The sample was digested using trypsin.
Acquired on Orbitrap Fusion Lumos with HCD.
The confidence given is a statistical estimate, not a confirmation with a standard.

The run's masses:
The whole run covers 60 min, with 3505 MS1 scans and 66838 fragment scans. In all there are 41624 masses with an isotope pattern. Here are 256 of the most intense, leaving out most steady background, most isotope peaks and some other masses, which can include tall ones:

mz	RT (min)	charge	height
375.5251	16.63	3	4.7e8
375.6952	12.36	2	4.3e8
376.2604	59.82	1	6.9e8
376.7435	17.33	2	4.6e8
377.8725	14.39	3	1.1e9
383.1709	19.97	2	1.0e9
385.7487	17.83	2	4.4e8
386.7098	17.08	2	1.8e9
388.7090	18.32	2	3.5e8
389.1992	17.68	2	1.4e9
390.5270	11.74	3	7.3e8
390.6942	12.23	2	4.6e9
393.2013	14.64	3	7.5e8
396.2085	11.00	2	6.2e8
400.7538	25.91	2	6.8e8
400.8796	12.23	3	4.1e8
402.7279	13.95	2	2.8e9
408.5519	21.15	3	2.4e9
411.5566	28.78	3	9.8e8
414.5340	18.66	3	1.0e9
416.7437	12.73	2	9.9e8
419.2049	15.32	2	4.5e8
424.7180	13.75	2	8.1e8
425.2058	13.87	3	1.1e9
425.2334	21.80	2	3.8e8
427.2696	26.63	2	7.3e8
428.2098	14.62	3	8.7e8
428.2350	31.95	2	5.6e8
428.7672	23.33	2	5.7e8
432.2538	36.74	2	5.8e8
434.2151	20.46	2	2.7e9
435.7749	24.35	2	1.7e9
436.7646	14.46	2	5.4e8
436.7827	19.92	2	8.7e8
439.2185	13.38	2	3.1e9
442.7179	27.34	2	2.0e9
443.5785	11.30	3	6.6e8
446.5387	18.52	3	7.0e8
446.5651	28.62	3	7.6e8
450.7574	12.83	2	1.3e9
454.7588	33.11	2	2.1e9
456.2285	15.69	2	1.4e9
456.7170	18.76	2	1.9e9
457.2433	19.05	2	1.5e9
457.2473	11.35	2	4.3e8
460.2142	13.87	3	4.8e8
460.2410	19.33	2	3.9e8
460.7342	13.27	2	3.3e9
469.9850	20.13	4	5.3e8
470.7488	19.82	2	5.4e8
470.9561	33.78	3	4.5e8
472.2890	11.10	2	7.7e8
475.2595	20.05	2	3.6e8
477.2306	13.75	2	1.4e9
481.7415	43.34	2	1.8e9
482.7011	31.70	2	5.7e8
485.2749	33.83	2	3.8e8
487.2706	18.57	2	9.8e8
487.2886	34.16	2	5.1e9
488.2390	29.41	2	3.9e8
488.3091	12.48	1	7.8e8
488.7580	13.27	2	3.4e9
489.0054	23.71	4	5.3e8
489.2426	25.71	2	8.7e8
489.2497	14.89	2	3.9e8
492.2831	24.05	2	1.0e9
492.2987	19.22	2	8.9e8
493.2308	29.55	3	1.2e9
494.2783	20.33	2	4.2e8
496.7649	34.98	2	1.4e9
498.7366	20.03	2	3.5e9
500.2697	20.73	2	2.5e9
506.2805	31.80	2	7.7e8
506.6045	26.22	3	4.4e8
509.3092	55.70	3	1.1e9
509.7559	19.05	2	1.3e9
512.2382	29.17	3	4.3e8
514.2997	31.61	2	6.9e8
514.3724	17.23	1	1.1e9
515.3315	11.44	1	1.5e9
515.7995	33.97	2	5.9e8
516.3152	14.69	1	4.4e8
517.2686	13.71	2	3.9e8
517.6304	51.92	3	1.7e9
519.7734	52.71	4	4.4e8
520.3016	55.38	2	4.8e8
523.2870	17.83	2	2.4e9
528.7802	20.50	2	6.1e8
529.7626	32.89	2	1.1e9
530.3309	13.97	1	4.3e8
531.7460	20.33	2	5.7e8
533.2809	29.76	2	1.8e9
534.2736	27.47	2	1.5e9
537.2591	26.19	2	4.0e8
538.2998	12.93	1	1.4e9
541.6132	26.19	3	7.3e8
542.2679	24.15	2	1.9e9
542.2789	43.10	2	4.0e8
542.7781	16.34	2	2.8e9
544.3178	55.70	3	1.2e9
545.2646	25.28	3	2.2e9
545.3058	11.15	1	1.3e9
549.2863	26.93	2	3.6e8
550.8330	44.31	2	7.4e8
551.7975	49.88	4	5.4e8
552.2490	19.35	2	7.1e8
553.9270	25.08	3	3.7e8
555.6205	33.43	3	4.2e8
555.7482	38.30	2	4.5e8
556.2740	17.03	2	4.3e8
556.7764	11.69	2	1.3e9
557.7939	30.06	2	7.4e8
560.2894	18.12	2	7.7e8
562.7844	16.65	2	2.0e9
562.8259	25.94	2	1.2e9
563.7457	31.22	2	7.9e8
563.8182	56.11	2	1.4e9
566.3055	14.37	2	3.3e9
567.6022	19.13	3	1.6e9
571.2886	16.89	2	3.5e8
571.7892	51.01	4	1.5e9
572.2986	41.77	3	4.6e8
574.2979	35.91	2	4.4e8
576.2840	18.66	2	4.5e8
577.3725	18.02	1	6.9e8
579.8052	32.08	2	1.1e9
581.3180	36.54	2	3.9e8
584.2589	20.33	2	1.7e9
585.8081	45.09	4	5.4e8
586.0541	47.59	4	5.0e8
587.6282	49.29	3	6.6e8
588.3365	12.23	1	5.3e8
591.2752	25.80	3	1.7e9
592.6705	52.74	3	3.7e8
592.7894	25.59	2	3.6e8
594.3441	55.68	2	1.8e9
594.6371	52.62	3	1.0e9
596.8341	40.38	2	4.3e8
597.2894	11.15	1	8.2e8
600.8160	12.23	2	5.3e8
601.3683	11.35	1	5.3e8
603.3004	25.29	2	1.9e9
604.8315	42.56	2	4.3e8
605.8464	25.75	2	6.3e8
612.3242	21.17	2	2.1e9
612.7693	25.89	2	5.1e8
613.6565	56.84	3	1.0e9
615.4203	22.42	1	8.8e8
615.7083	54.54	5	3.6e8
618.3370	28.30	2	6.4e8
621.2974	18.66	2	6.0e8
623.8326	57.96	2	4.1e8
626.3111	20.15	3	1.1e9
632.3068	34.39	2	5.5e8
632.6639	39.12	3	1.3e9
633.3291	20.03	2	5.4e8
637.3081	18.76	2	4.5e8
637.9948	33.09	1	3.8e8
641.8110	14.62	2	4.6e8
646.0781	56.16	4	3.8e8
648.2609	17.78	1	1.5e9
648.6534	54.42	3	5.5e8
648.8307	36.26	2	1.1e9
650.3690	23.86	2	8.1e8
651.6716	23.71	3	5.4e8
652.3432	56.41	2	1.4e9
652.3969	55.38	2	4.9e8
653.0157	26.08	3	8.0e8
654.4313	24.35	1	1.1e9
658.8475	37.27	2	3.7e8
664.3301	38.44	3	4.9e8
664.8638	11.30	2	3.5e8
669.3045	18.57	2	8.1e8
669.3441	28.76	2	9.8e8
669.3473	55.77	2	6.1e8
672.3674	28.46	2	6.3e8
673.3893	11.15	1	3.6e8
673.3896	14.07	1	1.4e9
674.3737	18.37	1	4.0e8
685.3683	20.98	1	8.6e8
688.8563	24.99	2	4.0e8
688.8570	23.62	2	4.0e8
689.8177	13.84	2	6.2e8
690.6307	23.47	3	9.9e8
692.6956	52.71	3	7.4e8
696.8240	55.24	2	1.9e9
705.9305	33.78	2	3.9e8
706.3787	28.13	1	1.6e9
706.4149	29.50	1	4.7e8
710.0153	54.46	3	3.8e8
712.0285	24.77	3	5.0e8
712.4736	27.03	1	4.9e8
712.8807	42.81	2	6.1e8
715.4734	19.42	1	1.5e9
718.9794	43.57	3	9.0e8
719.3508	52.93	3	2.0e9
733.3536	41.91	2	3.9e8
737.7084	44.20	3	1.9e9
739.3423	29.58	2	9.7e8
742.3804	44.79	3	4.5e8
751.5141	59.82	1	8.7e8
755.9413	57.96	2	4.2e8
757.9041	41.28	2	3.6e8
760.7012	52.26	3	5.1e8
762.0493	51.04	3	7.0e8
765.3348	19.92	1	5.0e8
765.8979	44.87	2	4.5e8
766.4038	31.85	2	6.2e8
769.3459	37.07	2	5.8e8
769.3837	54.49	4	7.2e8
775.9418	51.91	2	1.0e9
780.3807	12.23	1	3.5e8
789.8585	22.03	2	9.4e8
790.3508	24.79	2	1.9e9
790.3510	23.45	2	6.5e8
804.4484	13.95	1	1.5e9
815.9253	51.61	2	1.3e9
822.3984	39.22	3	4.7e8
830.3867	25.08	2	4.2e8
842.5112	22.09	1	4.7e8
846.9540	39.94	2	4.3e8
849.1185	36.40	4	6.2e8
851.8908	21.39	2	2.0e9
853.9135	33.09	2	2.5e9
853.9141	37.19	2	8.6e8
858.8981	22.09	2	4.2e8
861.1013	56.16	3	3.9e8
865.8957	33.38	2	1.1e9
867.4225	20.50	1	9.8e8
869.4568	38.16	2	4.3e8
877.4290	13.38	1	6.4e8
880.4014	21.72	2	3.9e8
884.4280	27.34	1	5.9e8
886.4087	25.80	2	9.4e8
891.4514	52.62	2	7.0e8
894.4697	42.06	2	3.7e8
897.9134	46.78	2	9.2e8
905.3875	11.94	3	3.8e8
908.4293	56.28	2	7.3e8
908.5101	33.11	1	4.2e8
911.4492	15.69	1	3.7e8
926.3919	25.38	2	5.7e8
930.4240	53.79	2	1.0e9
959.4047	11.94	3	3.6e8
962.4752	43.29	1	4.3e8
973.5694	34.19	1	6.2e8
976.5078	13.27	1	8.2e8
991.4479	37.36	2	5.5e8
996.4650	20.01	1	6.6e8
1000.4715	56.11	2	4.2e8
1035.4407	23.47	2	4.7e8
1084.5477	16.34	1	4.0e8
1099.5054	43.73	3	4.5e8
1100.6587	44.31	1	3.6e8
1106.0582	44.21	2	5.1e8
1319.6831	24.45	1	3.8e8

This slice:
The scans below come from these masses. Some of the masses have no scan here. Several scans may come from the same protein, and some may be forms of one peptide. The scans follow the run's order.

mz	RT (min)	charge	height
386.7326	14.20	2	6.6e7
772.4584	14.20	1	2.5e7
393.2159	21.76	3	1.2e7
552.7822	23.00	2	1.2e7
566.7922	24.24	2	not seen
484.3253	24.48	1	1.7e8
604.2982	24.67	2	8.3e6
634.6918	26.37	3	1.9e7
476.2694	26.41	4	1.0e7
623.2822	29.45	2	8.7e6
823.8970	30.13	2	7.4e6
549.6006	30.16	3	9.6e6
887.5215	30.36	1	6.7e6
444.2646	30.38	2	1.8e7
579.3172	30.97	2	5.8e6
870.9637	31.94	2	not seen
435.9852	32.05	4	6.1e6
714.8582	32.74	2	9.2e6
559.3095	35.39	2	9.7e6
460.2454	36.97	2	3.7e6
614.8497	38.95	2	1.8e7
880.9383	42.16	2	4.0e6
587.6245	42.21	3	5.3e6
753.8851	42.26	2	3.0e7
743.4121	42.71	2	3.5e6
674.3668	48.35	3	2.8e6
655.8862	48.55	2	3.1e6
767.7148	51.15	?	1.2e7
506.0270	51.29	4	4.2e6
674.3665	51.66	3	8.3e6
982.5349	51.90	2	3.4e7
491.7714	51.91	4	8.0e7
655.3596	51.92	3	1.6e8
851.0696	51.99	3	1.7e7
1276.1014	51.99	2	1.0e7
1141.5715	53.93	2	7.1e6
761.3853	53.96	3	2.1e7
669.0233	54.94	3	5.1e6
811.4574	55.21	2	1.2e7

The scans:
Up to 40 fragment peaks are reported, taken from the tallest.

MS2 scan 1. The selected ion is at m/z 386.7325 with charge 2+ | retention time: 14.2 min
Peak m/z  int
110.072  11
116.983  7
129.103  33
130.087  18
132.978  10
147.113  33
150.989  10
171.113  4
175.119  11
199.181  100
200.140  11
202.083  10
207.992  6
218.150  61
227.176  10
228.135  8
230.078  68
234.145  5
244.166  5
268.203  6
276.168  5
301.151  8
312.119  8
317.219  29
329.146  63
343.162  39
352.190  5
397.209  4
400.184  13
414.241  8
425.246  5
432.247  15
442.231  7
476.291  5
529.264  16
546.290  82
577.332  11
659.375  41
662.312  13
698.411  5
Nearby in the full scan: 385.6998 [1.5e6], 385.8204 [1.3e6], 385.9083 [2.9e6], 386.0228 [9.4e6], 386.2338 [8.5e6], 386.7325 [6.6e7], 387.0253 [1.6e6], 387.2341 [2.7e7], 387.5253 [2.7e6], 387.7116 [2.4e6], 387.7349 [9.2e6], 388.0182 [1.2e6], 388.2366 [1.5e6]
Proposed sequence: LINDVAK [0.98]
Explained peaks: 199.181 = a2; 546.290 = y5; 230.078 = internal ND; 329.146 = internal NDV; 218.150 = y2; 659.375 = y6; 343.162 = internal IND; 129.103 = y1-H2O; 147.113 = y1; 317.219 = y3; 130.087 = y1-NH3; 529.264 = y5-NH3; 432.247 = y4; 400.184 = internal NDVA; 200.140 = y2-H2O; 227.176 = b2; 202.083 = internal ND-CO; 228.135 = internal IN; 442.231 = internal INDV; 171.113 = internal VA

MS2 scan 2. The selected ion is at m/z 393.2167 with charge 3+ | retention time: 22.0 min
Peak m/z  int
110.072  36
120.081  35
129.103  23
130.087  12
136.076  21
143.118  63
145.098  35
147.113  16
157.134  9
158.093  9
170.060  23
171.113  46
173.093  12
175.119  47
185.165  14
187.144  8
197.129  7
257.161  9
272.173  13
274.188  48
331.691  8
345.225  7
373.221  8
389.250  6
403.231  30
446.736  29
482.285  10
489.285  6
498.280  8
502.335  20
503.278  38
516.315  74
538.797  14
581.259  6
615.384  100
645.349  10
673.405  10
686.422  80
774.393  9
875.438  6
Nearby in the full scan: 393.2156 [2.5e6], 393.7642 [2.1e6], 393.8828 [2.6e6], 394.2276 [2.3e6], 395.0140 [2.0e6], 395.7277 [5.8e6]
Proposed sequence: no confident match

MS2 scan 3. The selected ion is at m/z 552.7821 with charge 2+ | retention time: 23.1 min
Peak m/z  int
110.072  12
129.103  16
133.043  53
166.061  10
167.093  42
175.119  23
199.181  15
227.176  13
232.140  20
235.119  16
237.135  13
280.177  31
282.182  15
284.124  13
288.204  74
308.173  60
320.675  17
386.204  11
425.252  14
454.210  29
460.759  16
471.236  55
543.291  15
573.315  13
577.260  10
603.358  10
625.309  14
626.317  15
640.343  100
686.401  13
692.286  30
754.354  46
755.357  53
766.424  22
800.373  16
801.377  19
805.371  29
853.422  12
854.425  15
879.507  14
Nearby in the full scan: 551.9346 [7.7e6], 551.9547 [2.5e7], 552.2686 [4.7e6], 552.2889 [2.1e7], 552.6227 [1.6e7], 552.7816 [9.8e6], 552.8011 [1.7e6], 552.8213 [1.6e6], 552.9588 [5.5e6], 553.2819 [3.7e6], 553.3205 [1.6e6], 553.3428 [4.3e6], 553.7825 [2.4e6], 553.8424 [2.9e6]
Proposed sequence: VSIIDETN(deam)GR [0.85]
Explained peaks: 692.286 = y6; 805.371 = y7; 175.119 = y1; 232.140 = y2; 282.182 = b3-H2O; 577.260 = y5

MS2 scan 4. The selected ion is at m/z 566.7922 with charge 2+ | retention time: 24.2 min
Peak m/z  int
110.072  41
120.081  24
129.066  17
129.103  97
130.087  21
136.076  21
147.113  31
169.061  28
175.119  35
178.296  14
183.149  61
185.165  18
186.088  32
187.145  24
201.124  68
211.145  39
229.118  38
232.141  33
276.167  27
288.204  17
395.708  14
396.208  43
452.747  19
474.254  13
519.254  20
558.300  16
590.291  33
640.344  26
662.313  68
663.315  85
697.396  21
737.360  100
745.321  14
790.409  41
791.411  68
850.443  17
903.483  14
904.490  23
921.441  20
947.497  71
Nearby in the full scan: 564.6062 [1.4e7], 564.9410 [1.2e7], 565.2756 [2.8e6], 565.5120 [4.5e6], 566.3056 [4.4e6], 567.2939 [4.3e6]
Proposed sequence: GQPIFATADGR [0.99]
Explained peaks: 737.360 = y7; 947.497 = y9; 175.119 = y1; 232.141 = y2; 590.291 = y6; 186.088 = b2; 169.061 = b2-NH3; 120.081 = F immonium; 519.254 = y5; 850.443 = y8; 474.254 = y9 2+

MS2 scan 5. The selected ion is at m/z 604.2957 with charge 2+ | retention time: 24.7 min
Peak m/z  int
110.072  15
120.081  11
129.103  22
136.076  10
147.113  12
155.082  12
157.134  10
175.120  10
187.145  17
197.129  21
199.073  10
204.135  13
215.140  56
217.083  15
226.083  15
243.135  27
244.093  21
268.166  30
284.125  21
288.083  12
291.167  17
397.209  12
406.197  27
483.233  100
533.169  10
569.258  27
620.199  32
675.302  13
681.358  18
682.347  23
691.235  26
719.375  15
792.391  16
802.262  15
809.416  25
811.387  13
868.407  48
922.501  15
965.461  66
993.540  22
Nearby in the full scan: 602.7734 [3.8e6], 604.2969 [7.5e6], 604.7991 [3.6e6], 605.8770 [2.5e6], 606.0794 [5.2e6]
Proposed sequence: IEPGELYN(deam)GSK [0.99]
Explained peaks: 483.233 = y9 2+; 965.461 = y9; 215.140 = a2; 868.407 = y8; 569.258 = y5; 243.135 = b2; 406.197 = y4; 682.347 = y6; 129.103 = y1-H2O; 284.125 = internal EPG; 291.167 = y3; 675.302 = internal PGELYN(deam); 811.387 = y7; 147.113 = y1; 397.209 = b4; 155.082 = internal PG; 136.076 = Y immonium

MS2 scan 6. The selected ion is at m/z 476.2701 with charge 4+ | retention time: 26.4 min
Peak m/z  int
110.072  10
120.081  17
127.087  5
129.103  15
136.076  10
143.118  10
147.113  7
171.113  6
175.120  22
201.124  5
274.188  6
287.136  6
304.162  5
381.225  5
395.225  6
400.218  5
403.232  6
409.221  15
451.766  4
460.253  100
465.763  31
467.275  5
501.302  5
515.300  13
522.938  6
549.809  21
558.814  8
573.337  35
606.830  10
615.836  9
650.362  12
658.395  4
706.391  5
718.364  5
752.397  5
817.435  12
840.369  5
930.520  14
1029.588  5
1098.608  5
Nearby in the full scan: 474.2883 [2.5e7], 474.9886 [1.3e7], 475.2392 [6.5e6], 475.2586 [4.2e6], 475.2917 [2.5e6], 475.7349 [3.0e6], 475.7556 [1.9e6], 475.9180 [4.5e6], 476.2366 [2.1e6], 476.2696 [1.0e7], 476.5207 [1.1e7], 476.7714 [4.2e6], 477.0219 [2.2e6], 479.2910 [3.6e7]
Proposed sequence: AVTAHHTVLVSNVIGVER [0.99]
Explained peaks: 460.253 = y4; 573.337 = y5; 465.763 = b9 2+; 175.120 = y1; 549.809 = b11-H2O 2+; 409.221 = b8 2+; 930.520 = b9; 515.300 = b10 2+; 817.435 = b8; 143.118 = a2; 606.830 = b12-H2O 2+; 110.072 = H immonium; 615.836 = b12 2+; 558.814 = b11 2+; 171.113 = b2; 403.232 = y3; 287.136 = y2-NH3; 201.124 = internal VT; 400.218 = b8-H2O 2+; 304.162 = y2; 1098.608 = b11-H2O; 1029.588 = b10; 718.364 = b7

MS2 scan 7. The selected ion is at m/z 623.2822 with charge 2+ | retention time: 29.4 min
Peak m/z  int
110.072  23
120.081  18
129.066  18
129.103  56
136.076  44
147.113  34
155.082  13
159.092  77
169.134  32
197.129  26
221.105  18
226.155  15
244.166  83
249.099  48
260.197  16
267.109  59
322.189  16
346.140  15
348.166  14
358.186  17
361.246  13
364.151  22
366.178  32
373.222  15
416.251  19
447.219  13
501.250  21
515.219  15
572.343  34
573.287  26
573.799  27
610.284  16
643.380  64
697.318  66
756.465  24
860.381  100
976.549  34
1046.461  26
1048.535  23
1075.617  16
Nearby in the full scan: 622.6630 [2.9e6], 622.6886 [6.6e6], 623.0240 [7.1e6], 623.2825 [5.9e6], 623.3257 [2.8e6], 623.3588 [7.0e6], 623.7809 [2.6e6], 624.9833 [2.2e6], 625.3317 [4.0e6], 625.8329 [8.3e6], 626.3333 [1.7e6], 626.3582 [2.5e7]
Proposed sequence: no peptide assigned

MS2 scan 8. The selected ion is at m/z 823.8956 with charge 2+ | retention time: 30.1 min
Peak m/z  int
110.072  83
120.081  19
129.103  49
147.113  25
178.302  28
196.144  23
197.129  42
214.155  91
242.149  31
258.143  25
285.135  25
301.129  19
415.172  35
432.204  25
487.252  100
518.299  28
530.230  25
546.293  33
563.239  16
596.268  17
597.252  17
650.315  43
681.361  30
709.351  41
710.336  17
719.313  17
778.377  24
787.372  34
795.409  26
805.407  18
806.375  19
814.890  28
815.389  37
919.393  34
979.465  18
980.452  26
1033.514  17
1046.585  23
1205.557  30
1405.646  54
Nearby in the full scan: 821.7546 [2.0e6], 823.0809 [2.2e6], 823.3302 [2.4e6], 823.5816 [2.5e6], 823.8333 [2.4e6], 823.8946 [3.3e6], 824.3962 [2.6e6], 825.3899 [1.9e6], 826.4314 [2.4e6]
Proposed sequence: QIAEGDFVHYPNEK [0.99]
Explained peaks: 487.252 = y4; 214.155 = a2; 110.072 = H immonium; 1405.646 = y12; 129.103 = y1-H2O; 650.315 = y5; 815.389 = precursor-NH3 2+; 787.372 = y6; 242.149 = b2; 1205.557 = y10; 814.890 = precursor-H2O 2+; 980.452 = b9-NH3; 147.113 = y1; 258.143 = y2-H2O; 301.129 = internal HY; 120.081 = F immonium; 979.465 = b9-H2O; 1033.514 = y8; 596.268 = b6-H2O; 597.252 = b6-NH3

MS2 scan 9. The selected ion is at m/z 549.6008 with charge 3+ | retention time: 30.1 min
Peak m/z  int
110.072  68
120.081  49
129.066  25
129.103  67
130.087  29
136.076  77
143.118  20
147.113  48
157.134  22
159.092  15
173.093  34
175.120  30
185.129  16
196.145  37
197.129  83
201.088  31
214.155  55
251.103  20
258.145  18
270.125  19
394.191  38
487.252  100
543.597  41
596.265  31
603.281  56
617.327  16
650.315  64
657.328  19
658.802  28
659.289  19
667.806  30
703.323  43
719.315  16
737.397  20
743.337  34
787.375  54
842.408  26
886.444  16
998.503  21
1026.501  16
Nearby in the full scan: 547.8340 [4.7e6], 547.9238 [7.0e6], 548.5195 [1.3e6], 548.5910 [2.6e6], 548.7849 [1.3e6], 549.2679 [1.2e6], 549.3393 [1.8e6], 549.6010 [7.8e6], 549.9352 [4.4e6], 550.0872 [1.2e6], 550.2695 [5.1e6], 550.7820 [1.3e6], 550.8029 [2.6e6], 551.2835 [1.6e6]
Same neutral mass as scan 8, in a different charge state and at about the same time. Shared peaks include scan 8's y1, y4, y5 and y6.
Proposed sequence: QIAEGDFVHYPNEK [0.99]
Explained peaks: 487.252 = y4; 136.076 = Y immonium; 110.072 = H immonium; 129.103 = y1-H2O; 650.315 = y5; 603.281 = y10 2+; 214.155 = a2; 787.375 = y6; 120.081 = F immonium; 147.113 = y1; 703.323 = y12 2+; 543.597 = precursor-H2O 3+; 394.191 = y6 2+; 173.093 = internal AE-CO; 743.337 = b7-H2O; 596.265 = b6-H2O; 201.088 = internal AE; 667.806 = y11 2+; 130.087 = y1-NH3; 658.802 = y11-H2O 2+; 842.408 = b8-H2O; 157.134 = internal IA-CO; 659.289 = y11-NH3 2+; 258.145 = y2-H2O; 185.129 = internal IA; 886.444 = y7

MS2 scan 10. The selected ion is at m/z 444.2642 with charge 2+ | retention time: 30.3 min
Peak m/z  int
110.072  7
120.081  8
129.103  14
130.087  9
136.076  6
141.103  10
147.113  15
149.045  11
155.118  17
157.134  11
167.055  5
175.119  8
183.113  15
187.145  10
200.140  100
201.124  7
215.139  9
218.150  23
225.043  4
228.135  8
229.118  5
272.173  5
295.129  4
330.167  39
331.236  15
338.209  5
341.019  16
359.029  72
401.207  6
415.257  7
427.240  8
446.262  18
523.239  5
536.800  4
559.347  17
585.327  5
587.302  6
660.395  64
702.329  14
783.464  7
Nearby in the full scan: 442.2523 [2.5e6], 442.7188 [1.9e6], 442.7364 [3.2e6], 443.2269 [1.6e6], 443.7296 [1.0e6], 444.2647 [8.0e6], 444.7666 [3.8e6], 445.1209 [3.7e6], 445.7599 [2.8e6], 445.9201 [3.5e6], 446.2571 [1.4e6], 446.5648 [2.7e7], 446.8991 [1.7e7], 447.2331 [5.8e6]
Proposed sequence: NITLDIAK [0.99]
Explained peaks: 200.140 = a2; 660.395 = y6; 330.167 = internal TLD; 218.150 = y2; 446.262 = y4; 559.347 = y5; 147.113 = y1; 331.236 = y3; 129.103 = y1-H2O; 187.145 = internal IT-CO; 215.139 = internal IT; 130.087 = y1-NH3; 228.135 = b2; 201.124 = y2-NH3; 229.118 = internal LD

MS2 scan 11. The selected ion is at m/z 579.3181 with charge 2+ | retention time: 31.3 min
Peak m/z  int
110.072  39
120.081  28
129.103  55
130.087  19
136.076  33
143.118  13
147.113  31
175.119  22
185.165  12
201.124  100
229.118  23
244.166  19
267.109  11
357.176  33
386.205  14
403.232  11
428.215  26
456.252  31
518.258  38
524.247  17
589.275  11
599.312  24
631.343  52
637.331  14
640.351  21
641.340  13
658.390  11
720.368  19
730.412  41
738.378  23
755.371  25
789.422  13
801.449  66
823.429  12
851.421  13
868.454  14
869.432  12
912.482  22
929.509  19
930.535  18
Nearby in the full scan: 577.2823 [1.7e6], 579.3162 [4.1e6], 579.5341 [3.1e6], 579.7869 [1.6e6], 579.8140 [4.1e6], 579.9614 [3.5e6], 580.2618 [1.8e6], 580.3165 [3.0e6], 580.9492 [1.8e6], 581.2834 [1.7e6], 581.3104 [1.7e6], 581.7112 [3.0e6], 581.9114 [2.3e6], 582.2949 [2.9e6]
Proposed sequence: DIQAVIDQQK [0.90]
Explained peaks: 201.124 = a2; 801.449 = y7; 129.103 = y1-H2O; 631.343 = y5; 730.412 = y6; 518.258 = y4; 357.176 = b3; 147.113 = y1; 456.252 = y8-H2O 2+; 428.215 = b4; 229.118 = b2; 912.482 = y8-NH3; 130.087 = y1-NH3; 929.509 = y8; 386.205 = y3-NH3; 403.232 = y3

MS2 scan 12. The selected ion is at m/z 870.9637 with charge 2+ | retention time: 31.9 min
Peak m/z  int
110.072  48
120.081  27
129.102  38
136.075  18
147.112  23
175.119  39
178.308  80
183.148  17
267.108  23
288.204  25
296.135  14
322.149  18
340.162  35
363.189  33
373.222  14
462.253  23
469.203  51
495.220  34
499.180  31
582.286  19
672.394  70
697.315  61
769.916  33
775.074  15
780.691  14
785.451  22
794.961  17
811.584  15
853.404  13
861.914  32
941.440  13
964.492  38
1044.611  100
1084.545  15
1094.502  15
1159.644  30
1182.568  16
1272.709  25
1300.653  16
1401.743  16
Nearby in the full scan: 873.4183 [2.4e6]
Proposed sequence: TTHELDPFKPIVTDK [0.99]
Explained peaks: 1044.611 = y9; 672.394 = y6; 697.315 = b6; 469.203 = b4; 110.072 = H immonium; 129.102 = y1-H2O; 340.162 = b3; 495.220 = internal HELD; 769.916 = y13 2+; 363.189 = y3; 1159.644 = y10; 120.081 = F immonium; 1272.709 = y11; 462.253 = y4; 147.112 = y1; 267.108 = internal HE; 582.286 = b5; 322.149 = b3-H2O; 1401.743 = y12; 373.222 = internal PFK; 941.440 = b8

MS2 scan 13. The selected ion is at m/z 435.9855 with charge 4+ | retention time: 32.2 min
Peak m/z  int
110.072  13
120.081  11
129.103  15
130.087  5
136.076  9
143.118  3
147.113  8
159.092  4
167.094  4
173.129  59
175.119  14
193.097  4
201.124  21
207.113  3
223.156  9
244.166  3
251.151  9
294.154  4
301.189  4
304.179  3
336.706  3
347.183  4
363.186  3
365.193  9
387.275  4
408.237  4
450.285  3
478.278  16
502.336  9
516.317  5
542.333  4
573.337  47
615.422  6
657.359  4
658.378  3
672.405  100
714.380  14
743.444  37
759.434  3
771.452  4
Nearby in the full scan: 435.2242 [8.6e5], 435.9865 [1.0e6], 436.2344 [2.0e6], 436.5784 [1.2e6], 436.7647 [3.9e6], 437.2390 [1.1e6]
The same neutral mass as scan 12, at another charge and at about the same time. Shared peaks include that scan's y1, y3 and y6.
Proposed sequence: TTHELDPFKPIVTDK [0.60]
Explained peaks: 672.405 = y6; 129.103 = y1-H2O; 110.072 = H immonium; 120.081 = F immonium; 147.113 = y1; 130.087 = y1-NH3; 336.706 = y6 2+; 363.186 = y3

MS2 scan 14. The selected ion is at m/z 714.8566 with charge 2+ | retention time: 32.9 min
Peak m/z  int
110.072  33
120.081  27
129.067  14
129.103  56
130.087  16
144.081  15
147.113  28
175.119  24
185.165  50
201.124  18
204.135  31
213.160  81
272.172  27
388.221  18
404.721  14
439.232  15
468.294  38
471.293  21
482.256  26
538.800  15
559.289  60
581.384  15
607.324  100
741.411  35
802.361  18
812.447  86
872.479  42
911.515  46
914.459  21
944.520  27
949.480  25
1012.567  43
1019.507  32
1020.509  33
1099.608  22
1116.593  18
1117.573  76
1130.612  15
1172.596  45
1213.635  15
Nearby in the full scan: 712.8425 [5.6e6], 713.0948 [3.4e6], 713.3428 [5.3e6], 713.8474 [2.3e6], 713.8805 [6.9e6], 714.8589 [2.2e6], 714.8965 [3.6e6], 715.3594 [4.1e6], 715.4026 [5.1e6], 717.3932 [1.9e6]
Proposed sequence: GAQC(cam)TVAC(cam)LPVPR [0.99]
Explained peaks: 812.447 = y7; 911.515 = y8; 1172.596 = y10; 1012.567 = y9; 468.294 = y4; 741.411 = y6; 272.172 = y2; 175.119 = y1; 581.384 = y5; 129.067 = b2

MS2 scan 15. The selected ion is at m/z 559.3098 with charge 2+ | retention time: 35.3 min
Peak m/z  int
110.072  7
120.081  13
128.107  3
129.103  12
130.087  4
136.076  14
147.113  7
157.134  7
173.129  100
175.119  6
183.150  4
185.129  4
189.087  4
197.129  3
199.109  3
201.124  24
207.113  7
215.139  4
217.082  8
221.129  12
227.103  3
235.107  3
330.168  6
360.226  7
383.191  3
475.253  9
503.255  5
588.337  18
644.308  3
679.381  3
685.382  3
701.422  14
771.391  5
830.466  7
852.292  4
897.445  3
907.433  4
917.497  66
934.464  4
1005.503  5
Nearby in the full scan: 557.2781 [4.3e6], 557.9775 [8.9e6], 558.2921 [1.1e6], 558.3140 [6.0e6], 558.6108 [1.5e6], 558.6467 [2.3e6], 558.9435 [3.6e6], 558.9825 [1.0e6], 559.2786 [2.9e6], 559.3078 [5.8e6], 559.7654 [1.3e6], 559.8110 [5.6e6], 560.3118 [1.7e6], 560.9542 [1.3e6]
Proposed sequence: TVSEILDNVK [0.99]
Explained peaks: 173.129 = a2; 917.497 = y8; 201.124 = b2; 588.337 = y5; 701.422 = y6; 129.103 = y1-H2O; 475.253 = y4; 217.082 = internal SE; 360.226 = y3; 830.466 = y7; 147.113 = y1; 330.168 = internal SEI; 130.087 = y1-NH3; 189.087 = internal SE-CO

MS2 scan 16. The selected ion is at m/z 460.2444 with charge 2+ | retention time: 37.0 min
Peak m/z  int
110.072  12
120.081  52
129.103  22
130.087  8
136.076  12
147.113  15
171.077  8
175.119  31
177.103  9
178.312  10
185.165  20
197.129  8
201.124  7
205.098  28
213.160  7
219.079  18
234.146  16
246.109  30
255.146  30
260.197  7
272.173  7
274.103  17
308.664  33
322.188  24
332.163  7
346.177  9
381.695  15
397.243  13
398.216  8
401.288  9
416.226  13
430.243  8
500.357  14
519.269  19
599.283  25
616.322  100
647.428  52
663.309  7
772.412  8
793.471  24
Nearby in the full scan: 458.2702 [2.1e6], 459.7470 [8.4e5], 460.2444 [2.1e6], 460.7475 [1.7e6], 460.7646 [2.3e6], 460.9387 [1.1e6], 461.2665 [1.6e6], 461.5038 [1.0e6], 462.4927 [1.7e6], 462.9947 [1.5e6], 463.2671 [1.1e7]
Proposed sequence: FGVPGTWR [0.99]
Explained peaks: 616.322 = y5; 120.081 = F immonium; 308.664 = y5 2+; 175.119 = y1; 205.098 = b2; 519.269 = y4; 177.103 = a2; 772.412 = y7; 197.129 = internal VP

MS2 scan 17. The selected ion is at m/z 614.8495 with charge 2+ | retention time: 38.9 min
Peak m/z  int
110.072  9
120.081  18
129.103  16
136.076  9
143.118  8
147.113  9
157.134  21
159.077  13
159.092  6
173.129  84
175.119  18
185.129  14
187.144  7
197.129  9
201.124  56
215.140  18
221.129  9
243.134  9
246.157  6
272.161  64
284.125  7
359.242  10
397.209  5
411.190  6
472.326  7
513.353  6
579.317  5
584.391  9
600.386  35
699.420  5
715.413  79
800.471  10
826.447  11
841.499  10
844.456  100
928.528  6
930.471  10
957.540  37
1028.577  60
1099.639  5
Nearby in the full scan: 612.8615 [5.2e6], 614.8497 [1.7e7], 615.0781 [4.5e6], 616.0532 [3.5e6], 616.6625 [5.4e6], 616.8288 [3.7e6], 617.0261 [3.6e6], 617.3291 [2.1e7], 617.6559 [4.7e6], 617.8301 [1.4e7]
Proposed sequence: SIALEN(deam)GAILAR [0.99]
Explained peaks: 844.456 = y8; 173.129 = a2; 715.413 = y7; 272.161 = b3; 1028.577 = y10; 201.124 = b2; 957.540 = y9; 600.386 = y6; 157.134 = internal IA-CO; 175.119 = y1; 215.140 = internal LE-CO; 185.129 = internal IA; 826.447 = y8-H2O; 359.242 = y3; 243.134 = internal LE; 472.326 = y4; 246.157 = y2

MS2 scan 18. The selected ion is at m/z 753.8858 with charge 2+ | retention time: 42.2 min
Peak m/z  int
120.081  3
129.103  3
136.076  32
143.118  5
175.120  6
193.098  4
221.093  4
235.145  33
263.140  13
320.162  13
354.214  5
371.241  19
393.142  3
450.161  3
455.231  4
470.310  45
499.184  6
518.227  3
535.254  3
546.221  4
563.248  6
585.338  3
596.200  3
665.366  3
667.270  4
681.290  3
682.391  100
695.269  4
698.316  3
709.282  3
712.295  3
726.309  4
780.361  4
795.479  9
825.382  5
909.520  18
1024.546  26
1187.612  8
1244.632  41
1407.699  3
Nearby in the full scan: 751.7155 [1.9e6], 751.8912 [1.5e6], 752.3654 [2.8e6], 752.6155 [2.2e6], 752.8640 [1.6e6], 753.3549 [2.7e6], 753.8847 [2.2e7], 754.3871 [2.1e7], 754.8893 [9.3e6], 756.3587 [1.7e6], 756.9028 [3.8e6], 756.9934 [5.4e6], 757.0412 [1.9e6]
Proposed sequence: VYGYN(deam)NIPDVPVR [0.99]
Explained peaks: 682.391 = y6; 470.310 = y4; 1244.632 = y11; 235.145 = a2; 136.076 = Y immonium; 1024.546 = y9; 371.241 = y3; 909.520 = y8; 320.162 = b3; 263.140 = b2; 795.479 = y7; 1187.612 = y10; 175.120 = y1; 499.184 = internal YGYN(deam); 354.214 = y3-NH3; 825.382 = b7; 221.093 = internal YG; 193.098 = internal YG-CO; 695.269 = b6-NH3; 450.161 = internal GYN(deam)N; 585.338 = y5; 665.366 = y6-NH3; 712.295 = b6; 1407.699 = y12; 393.142 = internal YN(deam)N

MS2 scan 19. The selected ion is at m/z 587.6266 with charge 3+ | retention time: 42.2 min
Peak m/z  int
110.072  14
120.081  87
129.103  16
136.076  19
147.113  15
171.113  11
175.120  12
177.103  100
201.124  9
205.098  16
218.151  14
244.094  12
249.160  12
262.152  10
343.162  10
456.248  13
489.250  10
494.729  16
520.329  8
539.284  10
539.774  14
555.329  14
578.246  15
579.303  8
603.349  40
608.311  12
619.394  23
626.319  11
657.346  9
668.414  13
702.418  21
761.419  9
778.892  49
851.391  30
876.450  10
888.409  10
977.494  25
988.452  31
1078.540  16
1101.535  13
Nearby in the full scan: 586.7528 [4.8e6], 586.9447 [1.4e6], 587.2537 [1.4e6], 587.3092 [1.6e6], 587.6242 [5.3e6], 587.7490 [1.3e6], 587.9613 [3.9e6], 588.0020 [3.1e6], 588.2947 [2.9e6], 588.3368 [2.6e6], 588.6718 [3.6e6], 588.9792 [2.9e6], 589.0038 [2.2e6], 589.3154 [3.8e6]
Proposed sequence: GFGGEVLLHGANFDEAK [0.90]
Explained peaks: 177.103 = a2; 120.081 = F immonium; 778.892 = y15 2+; 988.452 = y9; 851.391 = y8; 494.729 = y9 2+; 205.098 = b2; 129.103 = y1-H2O; 147.113 = y1; 110.072 = H immonium; 218.151 = y2; 1101.535 = y10; 244.094 = internal GGE; 343.162 = internal GGEV; 657.346 = y12 2+; 201.124 = y2-NH3
Probable co-eluting peptide: LIGHVVPSEQVSDILR (3+, m/z 588.00): 175.120 = y1; 520.329 = b5; 603.349 = y5; 619.394 = b6; 702.418 = y6

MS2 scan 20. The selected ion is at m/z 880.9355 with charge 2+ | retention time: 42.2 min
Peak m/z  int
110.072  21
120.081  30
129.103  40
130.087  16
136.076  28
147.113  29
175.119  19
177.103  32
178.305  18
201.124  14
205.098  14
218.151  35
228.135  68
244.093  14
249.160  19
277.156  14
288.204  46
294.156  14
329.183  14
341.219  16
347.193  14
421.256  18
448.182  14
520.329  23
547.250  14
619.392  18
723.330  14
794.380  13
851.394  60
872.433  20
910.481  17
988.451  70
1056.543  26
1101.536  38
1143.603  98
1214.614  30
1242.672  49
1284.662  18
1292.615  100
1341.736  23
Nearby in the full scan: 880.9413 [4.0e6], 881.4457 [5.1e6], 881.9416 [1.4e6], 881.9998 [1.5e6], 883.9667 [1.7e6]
Same neutral mass as scan 19, in a different charge state and at about the same time. Shared peaks include scan 19's b2, y1, y2, y8, y9 and y10.
Proposed sequence: GFGGEVLLHGANFDEAK [0.99]
Explained peaks: 988.451 = y9; 851.394 = y8; 129.103 = y1-H2O; 1101.536 = y10; 218.151 = y2; 177.103 = a2; 120.081 = F immonium; 1214.614 = y11; 147.113 = y1; 110.072 = H immonium; 872.433 = precursor-NH3 2+; 910.481 = b9; 130.087 = y1-NH3; 205.098 = b2; 244.093 = internal GGE; 329.183 = y3-H2O; 347.193 = y3; 448.182 = b5; 201.124 = y2-NH3; 723.330 = y6; 547.250 = b6
Probable co-eluting peptide: LIGHVVPSEQVSDILR (2+, m/z 881.50): 175.119 = y1; 288.204 = y2; 421.256 = b4; 520.329 = b5; 619.392 = b6; 1143.603 = y10; 1242.672 = y11; 1341.736 = y12

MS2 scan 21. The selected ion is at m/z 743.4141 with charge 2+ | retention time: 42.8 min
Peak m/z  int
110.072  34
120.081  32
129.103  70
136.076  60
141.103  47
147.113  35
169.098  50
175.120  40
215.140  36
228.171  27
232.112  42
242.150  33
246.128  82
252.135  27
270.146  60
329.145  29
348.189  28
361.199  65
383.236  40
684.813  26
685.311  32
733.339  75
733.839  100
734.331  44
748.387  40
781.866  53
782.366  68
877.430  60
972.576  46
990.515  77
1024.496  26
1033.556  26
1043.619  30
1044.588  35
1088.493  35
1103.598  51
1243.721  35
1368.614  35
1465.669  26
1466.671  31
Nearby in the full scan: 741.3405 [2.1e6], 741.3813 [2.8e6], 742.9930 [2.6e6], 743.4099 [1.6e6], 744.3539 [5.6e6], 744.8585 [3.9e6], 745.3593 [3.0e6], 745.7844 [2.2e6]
Proposed sequence: PATLLLESAEINSK [0.99]
Explained peaks: 990.515 = y9; 129.103 = y1-H2O; 877.430 = y8; 270.146 = b3; 1103.598 = y10; 169.098 = b2; 141.103 = a2; 748.387 = y7; 147.113 = y1; 242.150 = a3; 348.189 = y3; 252.135 = b3-H2O

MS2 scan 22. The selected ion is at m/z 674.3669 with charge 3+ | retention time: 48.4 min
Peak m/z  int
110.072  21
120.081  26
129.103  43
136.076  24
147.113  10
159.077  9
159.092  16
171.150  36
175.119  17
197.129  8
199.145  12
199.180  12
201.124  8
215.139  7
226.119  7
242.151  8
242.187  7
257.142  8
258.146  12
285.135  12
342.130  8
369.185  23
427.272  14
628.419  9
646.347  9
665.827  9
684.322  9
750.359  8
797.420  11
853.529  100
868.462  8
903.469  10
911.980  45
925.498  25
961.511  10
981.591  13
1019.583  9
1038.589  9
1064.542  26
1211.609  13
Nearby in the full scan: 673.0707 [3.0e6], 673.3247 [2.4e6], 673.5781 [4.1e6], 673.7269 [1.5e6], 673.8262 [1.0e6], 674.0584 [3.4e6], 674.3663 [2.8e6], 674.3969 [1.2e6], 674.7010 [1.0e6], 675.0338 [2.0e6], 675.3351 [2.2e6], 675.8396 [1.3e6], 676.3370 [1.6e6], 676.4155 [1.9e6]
Proposed sequence: VVSGGTHNHLFLLD(cam)LVDK [0.20]; alternatively VVSGGTHNHLFLLDLVD(cam)K [0.20]
Explained peaks for the first candidate: 911.980 = y16 2+; 129.103 = y1-H2O; 171.150 = a2; 120.081 = F immonium; 110.072 = H immonium; 199.145 = b2; 147.113 = y1; 903.469 = y16-NH3 2+; 961.511 = y17 2+; 1019.583 = y8; 646.347 = y5; 868.462 = y15 2+

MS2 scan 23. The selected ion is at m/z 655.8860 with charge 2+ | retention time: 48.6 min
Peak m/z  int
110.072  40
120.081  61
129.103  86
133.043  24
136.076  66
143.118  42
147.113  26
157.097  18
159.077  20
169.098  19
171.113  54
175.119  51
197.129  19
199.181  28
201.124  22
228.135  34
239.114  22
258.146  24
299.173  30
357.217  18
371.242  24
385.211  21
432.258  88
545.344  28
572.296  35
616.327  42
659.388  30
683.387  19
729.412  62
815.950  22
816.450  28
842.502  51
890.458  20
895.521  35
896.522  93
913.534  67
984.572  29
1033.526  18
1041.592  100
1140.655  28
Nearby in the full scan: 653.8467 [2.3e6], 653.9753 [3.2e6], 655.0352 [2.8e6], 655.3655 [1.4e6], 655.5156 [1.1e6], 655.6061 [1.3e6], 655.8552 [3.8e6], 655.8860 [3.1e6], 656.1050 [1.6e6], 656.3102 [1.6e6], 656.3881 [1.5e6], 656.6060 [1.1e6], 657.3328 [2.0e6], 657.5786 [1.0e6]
Proposed sequence: VAVGAALLNMPVR [0.99]
Explained peaks: 1041.592 = y10; 913.534 = y8; 729.412 = y6; 171.113 = b2; 842.502 = y7; 175.119 = y1; 616.327 = y5; 143.118 = a2; 228.135 = internal AVG; 299.173 = internal AVGA; 984.572 = y9; 1140.655 = y11; 371.242 = y3
Probable co-eluting peptide: LKDLPAITLDGHQVEVC(cam)ANIGTVR (4+, m/z 655.61): 357.217 = b3; 432.258 = y4; 545.344 = y5; 659.388 = y6; 890.458 = y8

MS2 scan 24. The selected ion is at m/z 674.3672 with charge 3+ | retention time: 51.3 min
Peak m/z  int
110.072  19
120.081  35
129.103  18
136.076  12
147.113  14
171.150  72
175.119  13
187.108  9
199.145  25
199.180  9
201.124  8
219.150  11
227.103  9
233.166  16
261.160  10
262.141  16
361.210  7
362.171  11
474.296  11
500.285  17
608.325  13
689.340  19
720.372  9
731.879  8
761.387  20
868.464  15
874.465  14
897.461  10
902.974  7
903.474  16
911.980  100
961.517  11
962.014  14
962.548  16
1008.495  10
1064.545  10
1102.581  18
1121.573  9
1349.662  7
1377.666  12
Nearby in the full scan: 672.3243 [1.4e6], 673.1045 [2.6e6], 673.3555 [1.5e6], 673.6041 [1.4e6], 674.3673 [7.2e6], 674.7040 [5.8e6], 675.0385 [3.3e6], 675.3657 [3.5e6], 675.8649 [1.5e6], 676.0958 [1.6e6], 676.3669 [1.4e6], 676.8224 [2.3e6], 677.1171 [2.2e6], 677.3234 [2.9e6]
Proposed sequence: VVSGGTHNH(cam)LFLLDLVDK [0.20]; alternatively VVSGGTH(cam)NHLFLLDLVDK [0.15]
Explained peaks for the first candidate: 911.980 = y16 2+; 171.150 = a2; 120.081 = F immonium; 199.145 = b2; 110.072 = H immonium; 129.103 = y1-H2O; 262.141 = y2; 903.474 = y16-NH3 2+; 233.166 = internal LF-CO; 868.464 = y15 2+; 147.113 = y1; 962.014 = y17 2+ M+1; 608.325 = y16 3+; 474.296 = y4; 961.517 = y17 2+; 261.160 = internal LF; 187.108 = internal VS; 902.974 = y16-H2O 2+; 361.210 = y3

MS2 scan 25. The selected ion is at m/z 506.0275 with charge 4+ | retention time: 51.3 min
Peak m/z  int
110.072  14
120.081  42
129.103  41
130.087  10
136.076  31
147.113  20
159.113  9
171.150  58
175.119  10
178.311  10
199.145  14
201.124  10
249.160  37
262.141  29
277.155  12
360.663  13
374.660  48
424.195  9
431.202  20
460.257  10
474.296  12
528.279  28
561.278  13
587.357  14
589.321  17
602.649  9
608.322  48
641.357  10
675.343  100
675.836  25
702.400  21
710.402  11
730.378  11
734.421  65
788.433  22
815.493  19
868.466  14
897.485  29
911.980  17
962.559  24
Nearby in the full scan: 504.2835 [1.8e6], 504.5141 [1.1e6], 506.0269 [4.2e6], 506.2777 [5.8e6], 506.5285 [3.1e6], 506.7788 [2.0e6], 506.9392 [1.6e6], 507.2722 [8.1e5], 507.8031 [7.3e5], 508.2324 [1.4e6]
Proposed sequence: VVSGGTHNH(cam)LFLLDLVDK [0.35]; alternatively VVSGGTH(cam)NHLFLLDLVDK [0.35]
Explained peaks for the first candidate: 171.150 = a2; 608.322 = y16 3+; 120.081 = F immonium; 129.103 = y1-H2O; 262.141 = y2; 962.559 = y8; 702.400 = y6; 147.113 = y1; 815.493 = y7; 911.980 = y16 2+; 589.321 = y5; 868.466 = y15 2+; 199.145 = b2; 110.072 = H immonium; 474.296 = y4; 130.087 = y1-NH3

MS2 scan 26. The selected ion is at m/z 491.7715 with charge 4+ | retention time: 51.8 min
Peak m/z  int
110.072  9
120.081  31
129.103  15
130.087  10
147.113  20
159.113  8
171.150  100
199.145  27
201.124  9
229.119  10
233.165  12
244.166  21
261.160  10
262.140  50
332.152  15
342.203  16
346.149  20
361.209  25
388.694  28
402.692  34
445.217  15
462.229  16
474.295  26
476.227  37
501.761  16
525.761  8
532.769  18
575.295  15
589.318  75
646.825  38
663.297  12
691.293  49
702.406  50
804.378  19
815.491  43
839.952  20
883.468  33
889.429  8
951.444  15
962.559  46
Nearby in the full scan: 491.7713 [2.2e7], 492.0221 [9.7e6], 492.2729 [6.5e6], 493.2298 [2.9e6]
Proposed sequence: VVSGGTHNHLFLLDLVDK [0.99]
Explained peaks: 171.150 = a2; 589.318 = y5; 262.140 = y2; 702.406 = y6; 962.559 = y8; 815.491 = y7; 883.468 = y16 2+; 120.081 = F immonium; 199.145 = b2; 474.295 = y4; 361.209 = y3; 147.113 = y1; 839.952 = y15 2+; 501.761 = b10 2+; 342.203 = internal LLD; 129.103 = y1-H2O; 575.295 = b11 2+; 445.217 = b9 2+; 233.165 = internal LF-CO; 229.119 = internal LD; 130.087 = y1-NH3; 261.160 = internal LF; 201.124 = internal LD-CO; 110.072 = H immonium; 889.429 = b9

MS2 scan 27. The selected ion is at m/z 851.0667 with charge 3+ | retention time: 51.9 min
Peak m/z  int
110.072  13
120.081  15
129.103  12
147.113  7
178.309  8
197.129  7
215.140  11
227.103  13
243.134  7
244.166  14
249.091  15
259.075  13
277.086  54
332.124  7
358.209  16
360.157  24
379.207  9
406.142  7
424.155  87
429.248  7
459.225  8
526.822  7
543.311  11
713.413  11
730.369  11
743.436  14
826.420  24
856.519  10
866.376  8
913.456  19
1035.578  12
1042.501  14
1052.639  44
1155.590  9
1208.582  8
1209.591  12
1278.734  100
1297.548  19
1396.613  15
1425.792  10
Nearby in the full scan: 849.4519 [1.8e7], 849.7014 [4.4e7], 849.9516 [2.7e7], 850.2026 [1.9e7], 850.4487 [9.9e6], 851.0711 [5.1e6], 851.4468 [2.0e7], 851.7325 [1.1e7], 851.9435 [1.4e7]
Proposed sequence: DENAWHISTEGGVLESPWNAPNK [0.90]
Explained peaks: 826.420 = y7; 1297.548 = b12; 913.456 = y8; 358.209 = y3; 1396.613 = b13; 1042.501 = y9; 110.072 = H immonium; 129.103 = y1-H2O; 1209.591 = y22-H2O 2+; 1155.590 = y10; 866.376 = b7; 147.113 = y1; 429.248 = y4

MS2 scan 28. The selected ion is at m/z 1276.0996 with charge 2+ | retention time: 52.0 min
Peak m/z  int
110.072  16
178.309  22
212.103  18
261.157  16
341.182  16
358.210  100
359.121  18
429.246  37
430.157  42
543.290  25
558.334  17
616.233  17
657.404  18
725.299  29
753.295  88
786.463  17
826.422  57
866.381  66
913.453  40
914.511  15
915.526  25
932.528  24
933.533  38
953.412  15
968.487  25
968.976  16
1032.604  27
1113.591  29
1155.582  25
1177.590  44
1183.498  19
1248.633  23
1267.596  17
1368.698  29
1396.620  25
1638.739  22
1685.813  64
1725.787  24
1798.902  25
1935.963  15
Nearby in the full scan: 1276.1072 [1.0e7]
The same neutral mass as scan 27, in a different charge state and at about the same time. Recurring here: scan 27's b7, b13, y3, y4, y7, y8 and y10.
Proposed sequence: DENAWHISTEGGVLESPWNAPNK [0.99]
Explained peaks: 358.210 = y3; 753.295 = b6; 866.381 = b7; 1685.813 = y16; 826.422 = y7; 430.157 = b4; 913.453 = y8; 429.246 = y4; 725.299 = a6; 1368.698 = y13; 1155.582 = y10; 1798.902 = y17; 543.290 = y5; 1396.620 = b13; 968.487 = y18 2+; 1725.787 = b16; 1638.739 = b15; 1183.498 = b10; 359.121 = b3; 212.103 = internal PN; 616.233 = b5; 1267.596 = precursor-NH3 2+; 341.182 = y3-NH3; 110.072 = H immonium; 261.157 = y2; 953.412 = b8; 1935.963 = y18

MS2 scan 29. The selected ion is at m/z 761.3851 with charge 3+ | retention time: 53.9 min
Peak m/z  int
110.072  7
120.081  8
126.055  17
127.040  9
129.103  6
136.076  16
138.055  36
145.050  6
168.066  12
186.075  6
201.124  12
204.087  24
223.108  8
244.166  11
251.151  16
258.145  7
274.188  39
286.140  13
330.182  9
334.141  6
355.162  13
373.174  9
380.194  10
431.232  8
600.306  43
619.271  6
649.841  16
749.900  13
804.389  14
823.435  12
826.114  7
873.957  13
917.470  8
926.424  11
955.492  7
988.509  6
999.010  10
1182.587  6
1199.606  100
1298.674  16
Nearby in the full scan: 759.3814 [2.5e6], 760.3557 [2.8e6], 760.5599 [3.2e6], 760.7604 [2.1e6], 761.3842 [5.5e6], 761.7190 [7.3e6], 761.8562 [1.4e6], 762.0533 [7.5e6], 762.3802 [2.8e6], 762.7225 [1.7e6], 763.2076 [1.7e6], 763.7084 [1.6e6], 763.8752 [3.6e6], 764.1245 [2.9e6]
Proposed sequence: DGISYTFSIVPNALGKDDDVR [0.99]
Explained peaks: 1199.606 = y11; 600.306 = y11 2+; 274.188 = y2; 136.076 = Y immonium; 1298.674 = y12; 649.841 = y12 2+; 804.389 = y7; 873.957 = y16 2+; 355.162 = b4-H2O; 749.900 = y14 2+; 286.140 = b3; 201.124 = internal IS; 823.435 = y15 2+; 999.010 = y18 2+; 373.174 = b4; 120.081 = F immonium; 917.470 = y8; 258.145 = a3; 955.492 = y17 2+; 1182.587 = y11-NH3; 988.509 = y9; 619.271 = y5

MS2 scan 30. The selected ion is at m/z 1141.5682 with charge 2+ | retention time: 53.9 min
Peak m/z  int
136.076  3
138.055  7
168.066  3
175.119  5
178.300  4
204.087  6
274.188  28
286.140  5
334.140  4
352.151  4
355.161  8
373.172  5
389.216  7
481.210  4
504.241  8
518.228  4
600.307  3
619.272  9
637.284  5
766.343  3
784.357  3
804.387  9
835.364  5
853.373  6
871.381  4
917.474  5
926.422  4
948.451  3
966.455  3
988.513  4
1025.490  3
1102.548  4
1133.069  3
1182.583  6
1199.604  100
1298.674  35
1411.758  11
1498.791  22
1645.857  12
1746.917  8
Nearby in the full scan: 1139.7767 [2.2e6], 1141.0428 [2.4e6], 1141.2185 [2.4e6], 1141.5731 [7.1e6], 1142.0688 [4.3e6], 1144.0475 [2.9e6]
Same neutral mass as scan 29, at another charge and at about the same time. The peaks in common include scan 29's y2, y5, y7, y8, y9, y11, y11 2+ and y12.
Proposed sequence: DGISYTFSIVPNALGKDDDVR [0.99]
Explained peaks: 1199.604 = y11; 1298.674 = y12; 274.188 = y2; 1498.791 = y14; 1645.857 = y15; 1411.758 = y13; 804.387 = y7; 619.272 = y5; 1746.917 = y16; 355.161 = b4-H2O; 504.241 = y4; 389.216 = y3; 853.373 = b8-H2O; 1182.583 = y11-NH3; 373.172 = b4; 637.284 = b6; 286.140 = b3; 917.474 = y8; 175.119 = y1; 334.140 = internal SYT-H2O; 352.151 = internal SYT; 518.228 = b5-H2O; 871.381 = b8; 1102.548 = y10; 988.513 = y9; 766.343 = b7-H2O; 966.455 = b9-H2O; 600.307 = y11 2+; 1133.069 = precursor-NH3 2+; 784.357 = b7; 136.076 = Y immonium

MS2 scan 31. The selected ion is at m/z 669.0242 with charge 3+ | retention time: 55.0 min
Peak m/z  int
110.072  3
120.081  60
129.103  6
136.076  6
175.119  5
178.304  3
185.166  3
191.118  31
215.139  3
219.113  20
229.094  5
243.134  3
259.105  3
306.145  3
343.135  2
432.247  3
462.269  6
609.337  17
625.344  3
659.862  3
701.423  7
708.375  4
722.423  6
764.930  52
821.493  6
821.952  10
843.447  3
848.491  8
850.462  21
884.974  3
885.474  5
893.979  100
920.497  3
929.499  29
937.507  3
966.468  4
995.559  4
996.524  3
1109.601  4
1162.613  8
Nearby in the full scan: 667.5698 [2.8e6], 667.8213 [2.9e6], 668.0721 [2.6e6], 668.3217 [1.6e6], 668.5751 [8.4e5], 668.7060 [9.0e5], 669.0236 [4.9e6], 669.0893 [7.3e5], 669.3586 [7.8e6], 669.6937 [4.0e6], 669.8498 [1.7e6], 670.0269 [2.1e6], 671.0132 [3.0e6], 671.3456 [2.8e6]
Proposed sequence: FASGNPLRPEDVIFSLSR [0.99]
Explained peaks: 893.979 = y16 2+; 120.081 = F immonium; 764.930 = y13 2+; 191.118 = a2; 929.499 = y17 2+; 850.462 = y15 2+; 219.113 = b2; 609.337 = y5; 821.952 = y14 2+; 1162.613 = y10; 462.269 = y4; 722.423 = y6; 821.493 = y7; 175.119 = y1; 885.474 = y16-NH3 2+; 920.497 = y17-H2O 2+; 884.974 = y16-H2O 2+; 659.862 = y11 2+; 306.145 = b3; 843.447 = b8; 259.105 = internal SGN

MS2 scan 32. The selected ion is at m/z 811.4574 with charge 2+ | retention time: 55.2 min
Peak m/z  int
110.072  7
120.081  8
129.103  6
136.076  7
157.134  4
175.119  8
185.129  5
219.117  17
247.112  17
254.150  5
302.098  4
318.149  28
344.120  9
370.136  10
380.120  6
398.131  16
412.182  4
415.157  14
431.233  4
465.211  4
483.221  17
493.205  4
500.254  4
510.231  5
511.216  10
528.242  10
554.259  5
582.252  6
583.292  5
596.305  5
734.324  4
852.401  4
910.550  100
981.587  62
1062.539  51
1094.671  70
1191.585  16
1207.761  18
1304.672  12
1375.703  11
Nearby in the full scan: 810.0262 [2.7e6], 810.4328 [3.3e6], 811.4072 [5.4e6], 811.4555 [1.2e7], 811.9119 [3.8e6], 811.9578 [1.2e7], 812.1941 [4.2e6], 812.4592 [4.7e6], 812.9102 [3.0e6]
Proposed sequence: GGNDAILAPLQQLGVR [0.90]
Explained peaks: 910.550 = y8; 1094.671 = y10; 981.587 = y9; 1207.761 = y11; 398.131 = b5-NH3; 415.157 = b5; 511.216 = b6-NH3; 528.242 = b6; 344.120 = b4; 175.119 = y1; 510.231 = b6-H2O; 185.129 = internal AI; 157.134 = internal AI-CO

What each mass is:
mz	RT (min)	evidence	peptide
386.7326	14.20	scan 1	LINDVAK
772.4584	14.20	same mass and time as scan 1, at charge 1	LINDVAK
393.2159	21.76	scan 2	unassigned
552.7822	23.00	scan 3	VSIIDETN(deam)GR
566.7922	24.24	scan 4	GQPIFATADGR
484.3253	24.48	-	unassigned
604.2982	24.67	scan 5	IEPGELYN(deam)GSK
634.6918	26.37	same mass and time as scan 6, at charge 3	AVTAHHTVLVSNVIGVER
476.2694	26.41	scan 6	AVTAHHTVLVSNVIGVER
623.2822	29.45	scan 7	unassigned
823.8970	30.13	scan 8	QIAEGDFVHYPNEK
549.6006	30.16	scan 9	QIAEGDFVHYPNEK
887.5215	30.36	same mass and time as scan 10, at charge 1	NITLDIAK
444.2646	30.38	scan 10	NITLDIAK
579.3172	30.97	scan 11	DIQAVIDQQK
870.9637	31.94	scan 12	TTHELDPFKPIVTDK
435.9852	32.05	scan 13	TTHELDPFKPIVTDK (uncertain)
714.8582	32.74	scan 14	GAQC(cam)TVAC(cam)LPVPR
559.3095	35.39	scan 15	TVSEILDNVK
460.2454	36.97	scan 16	FGVPGTWR
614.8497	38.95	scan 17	SIALEN(deam)GAILAR
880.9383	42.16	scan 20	GFGGEVLLHGANFDEAK
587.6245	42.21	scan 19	GFGGEVLLHGANFDEAK
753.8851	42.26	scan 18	VYGYN(deam)NIPDVPVR
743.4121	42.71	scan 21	PATLLLESAEINSK
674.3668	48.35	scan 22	VVSGGTHNHLFLLD(cam)LVDK (only a guess)
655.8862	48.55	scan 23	VAVGAALLNMPVR
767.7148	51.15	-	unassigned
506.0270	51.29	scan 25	VVSGGTHNH(cam)LFLLDLVDK (only a guess)
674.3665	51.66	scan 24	VVSGGTHNH(cam)LFLLDLVDK (only a guess)
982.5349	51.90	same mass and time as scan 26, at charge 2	VVSGGTHNHLFLLDLVDK
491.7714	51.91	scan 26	VVSGGTHNHLFLLDLVDK
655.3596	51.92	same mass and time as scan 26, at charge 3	VVSGGTHNHLFLLDLVDK
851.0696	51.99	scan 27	DENAWHISTEGGVLESPWNAPNK
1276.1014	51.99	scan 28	DENAWHISTEGGVLESPWNAPNK
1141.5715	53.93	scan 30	DGISYTFSIVPNALGKDDDVR
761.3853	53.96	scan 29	DGISYTFSIVPNALGKDDDVR
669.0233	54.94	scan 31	FASGNPLRPEDVIFSLSR
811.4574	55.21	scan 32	GGNDAILAPLQQLGVR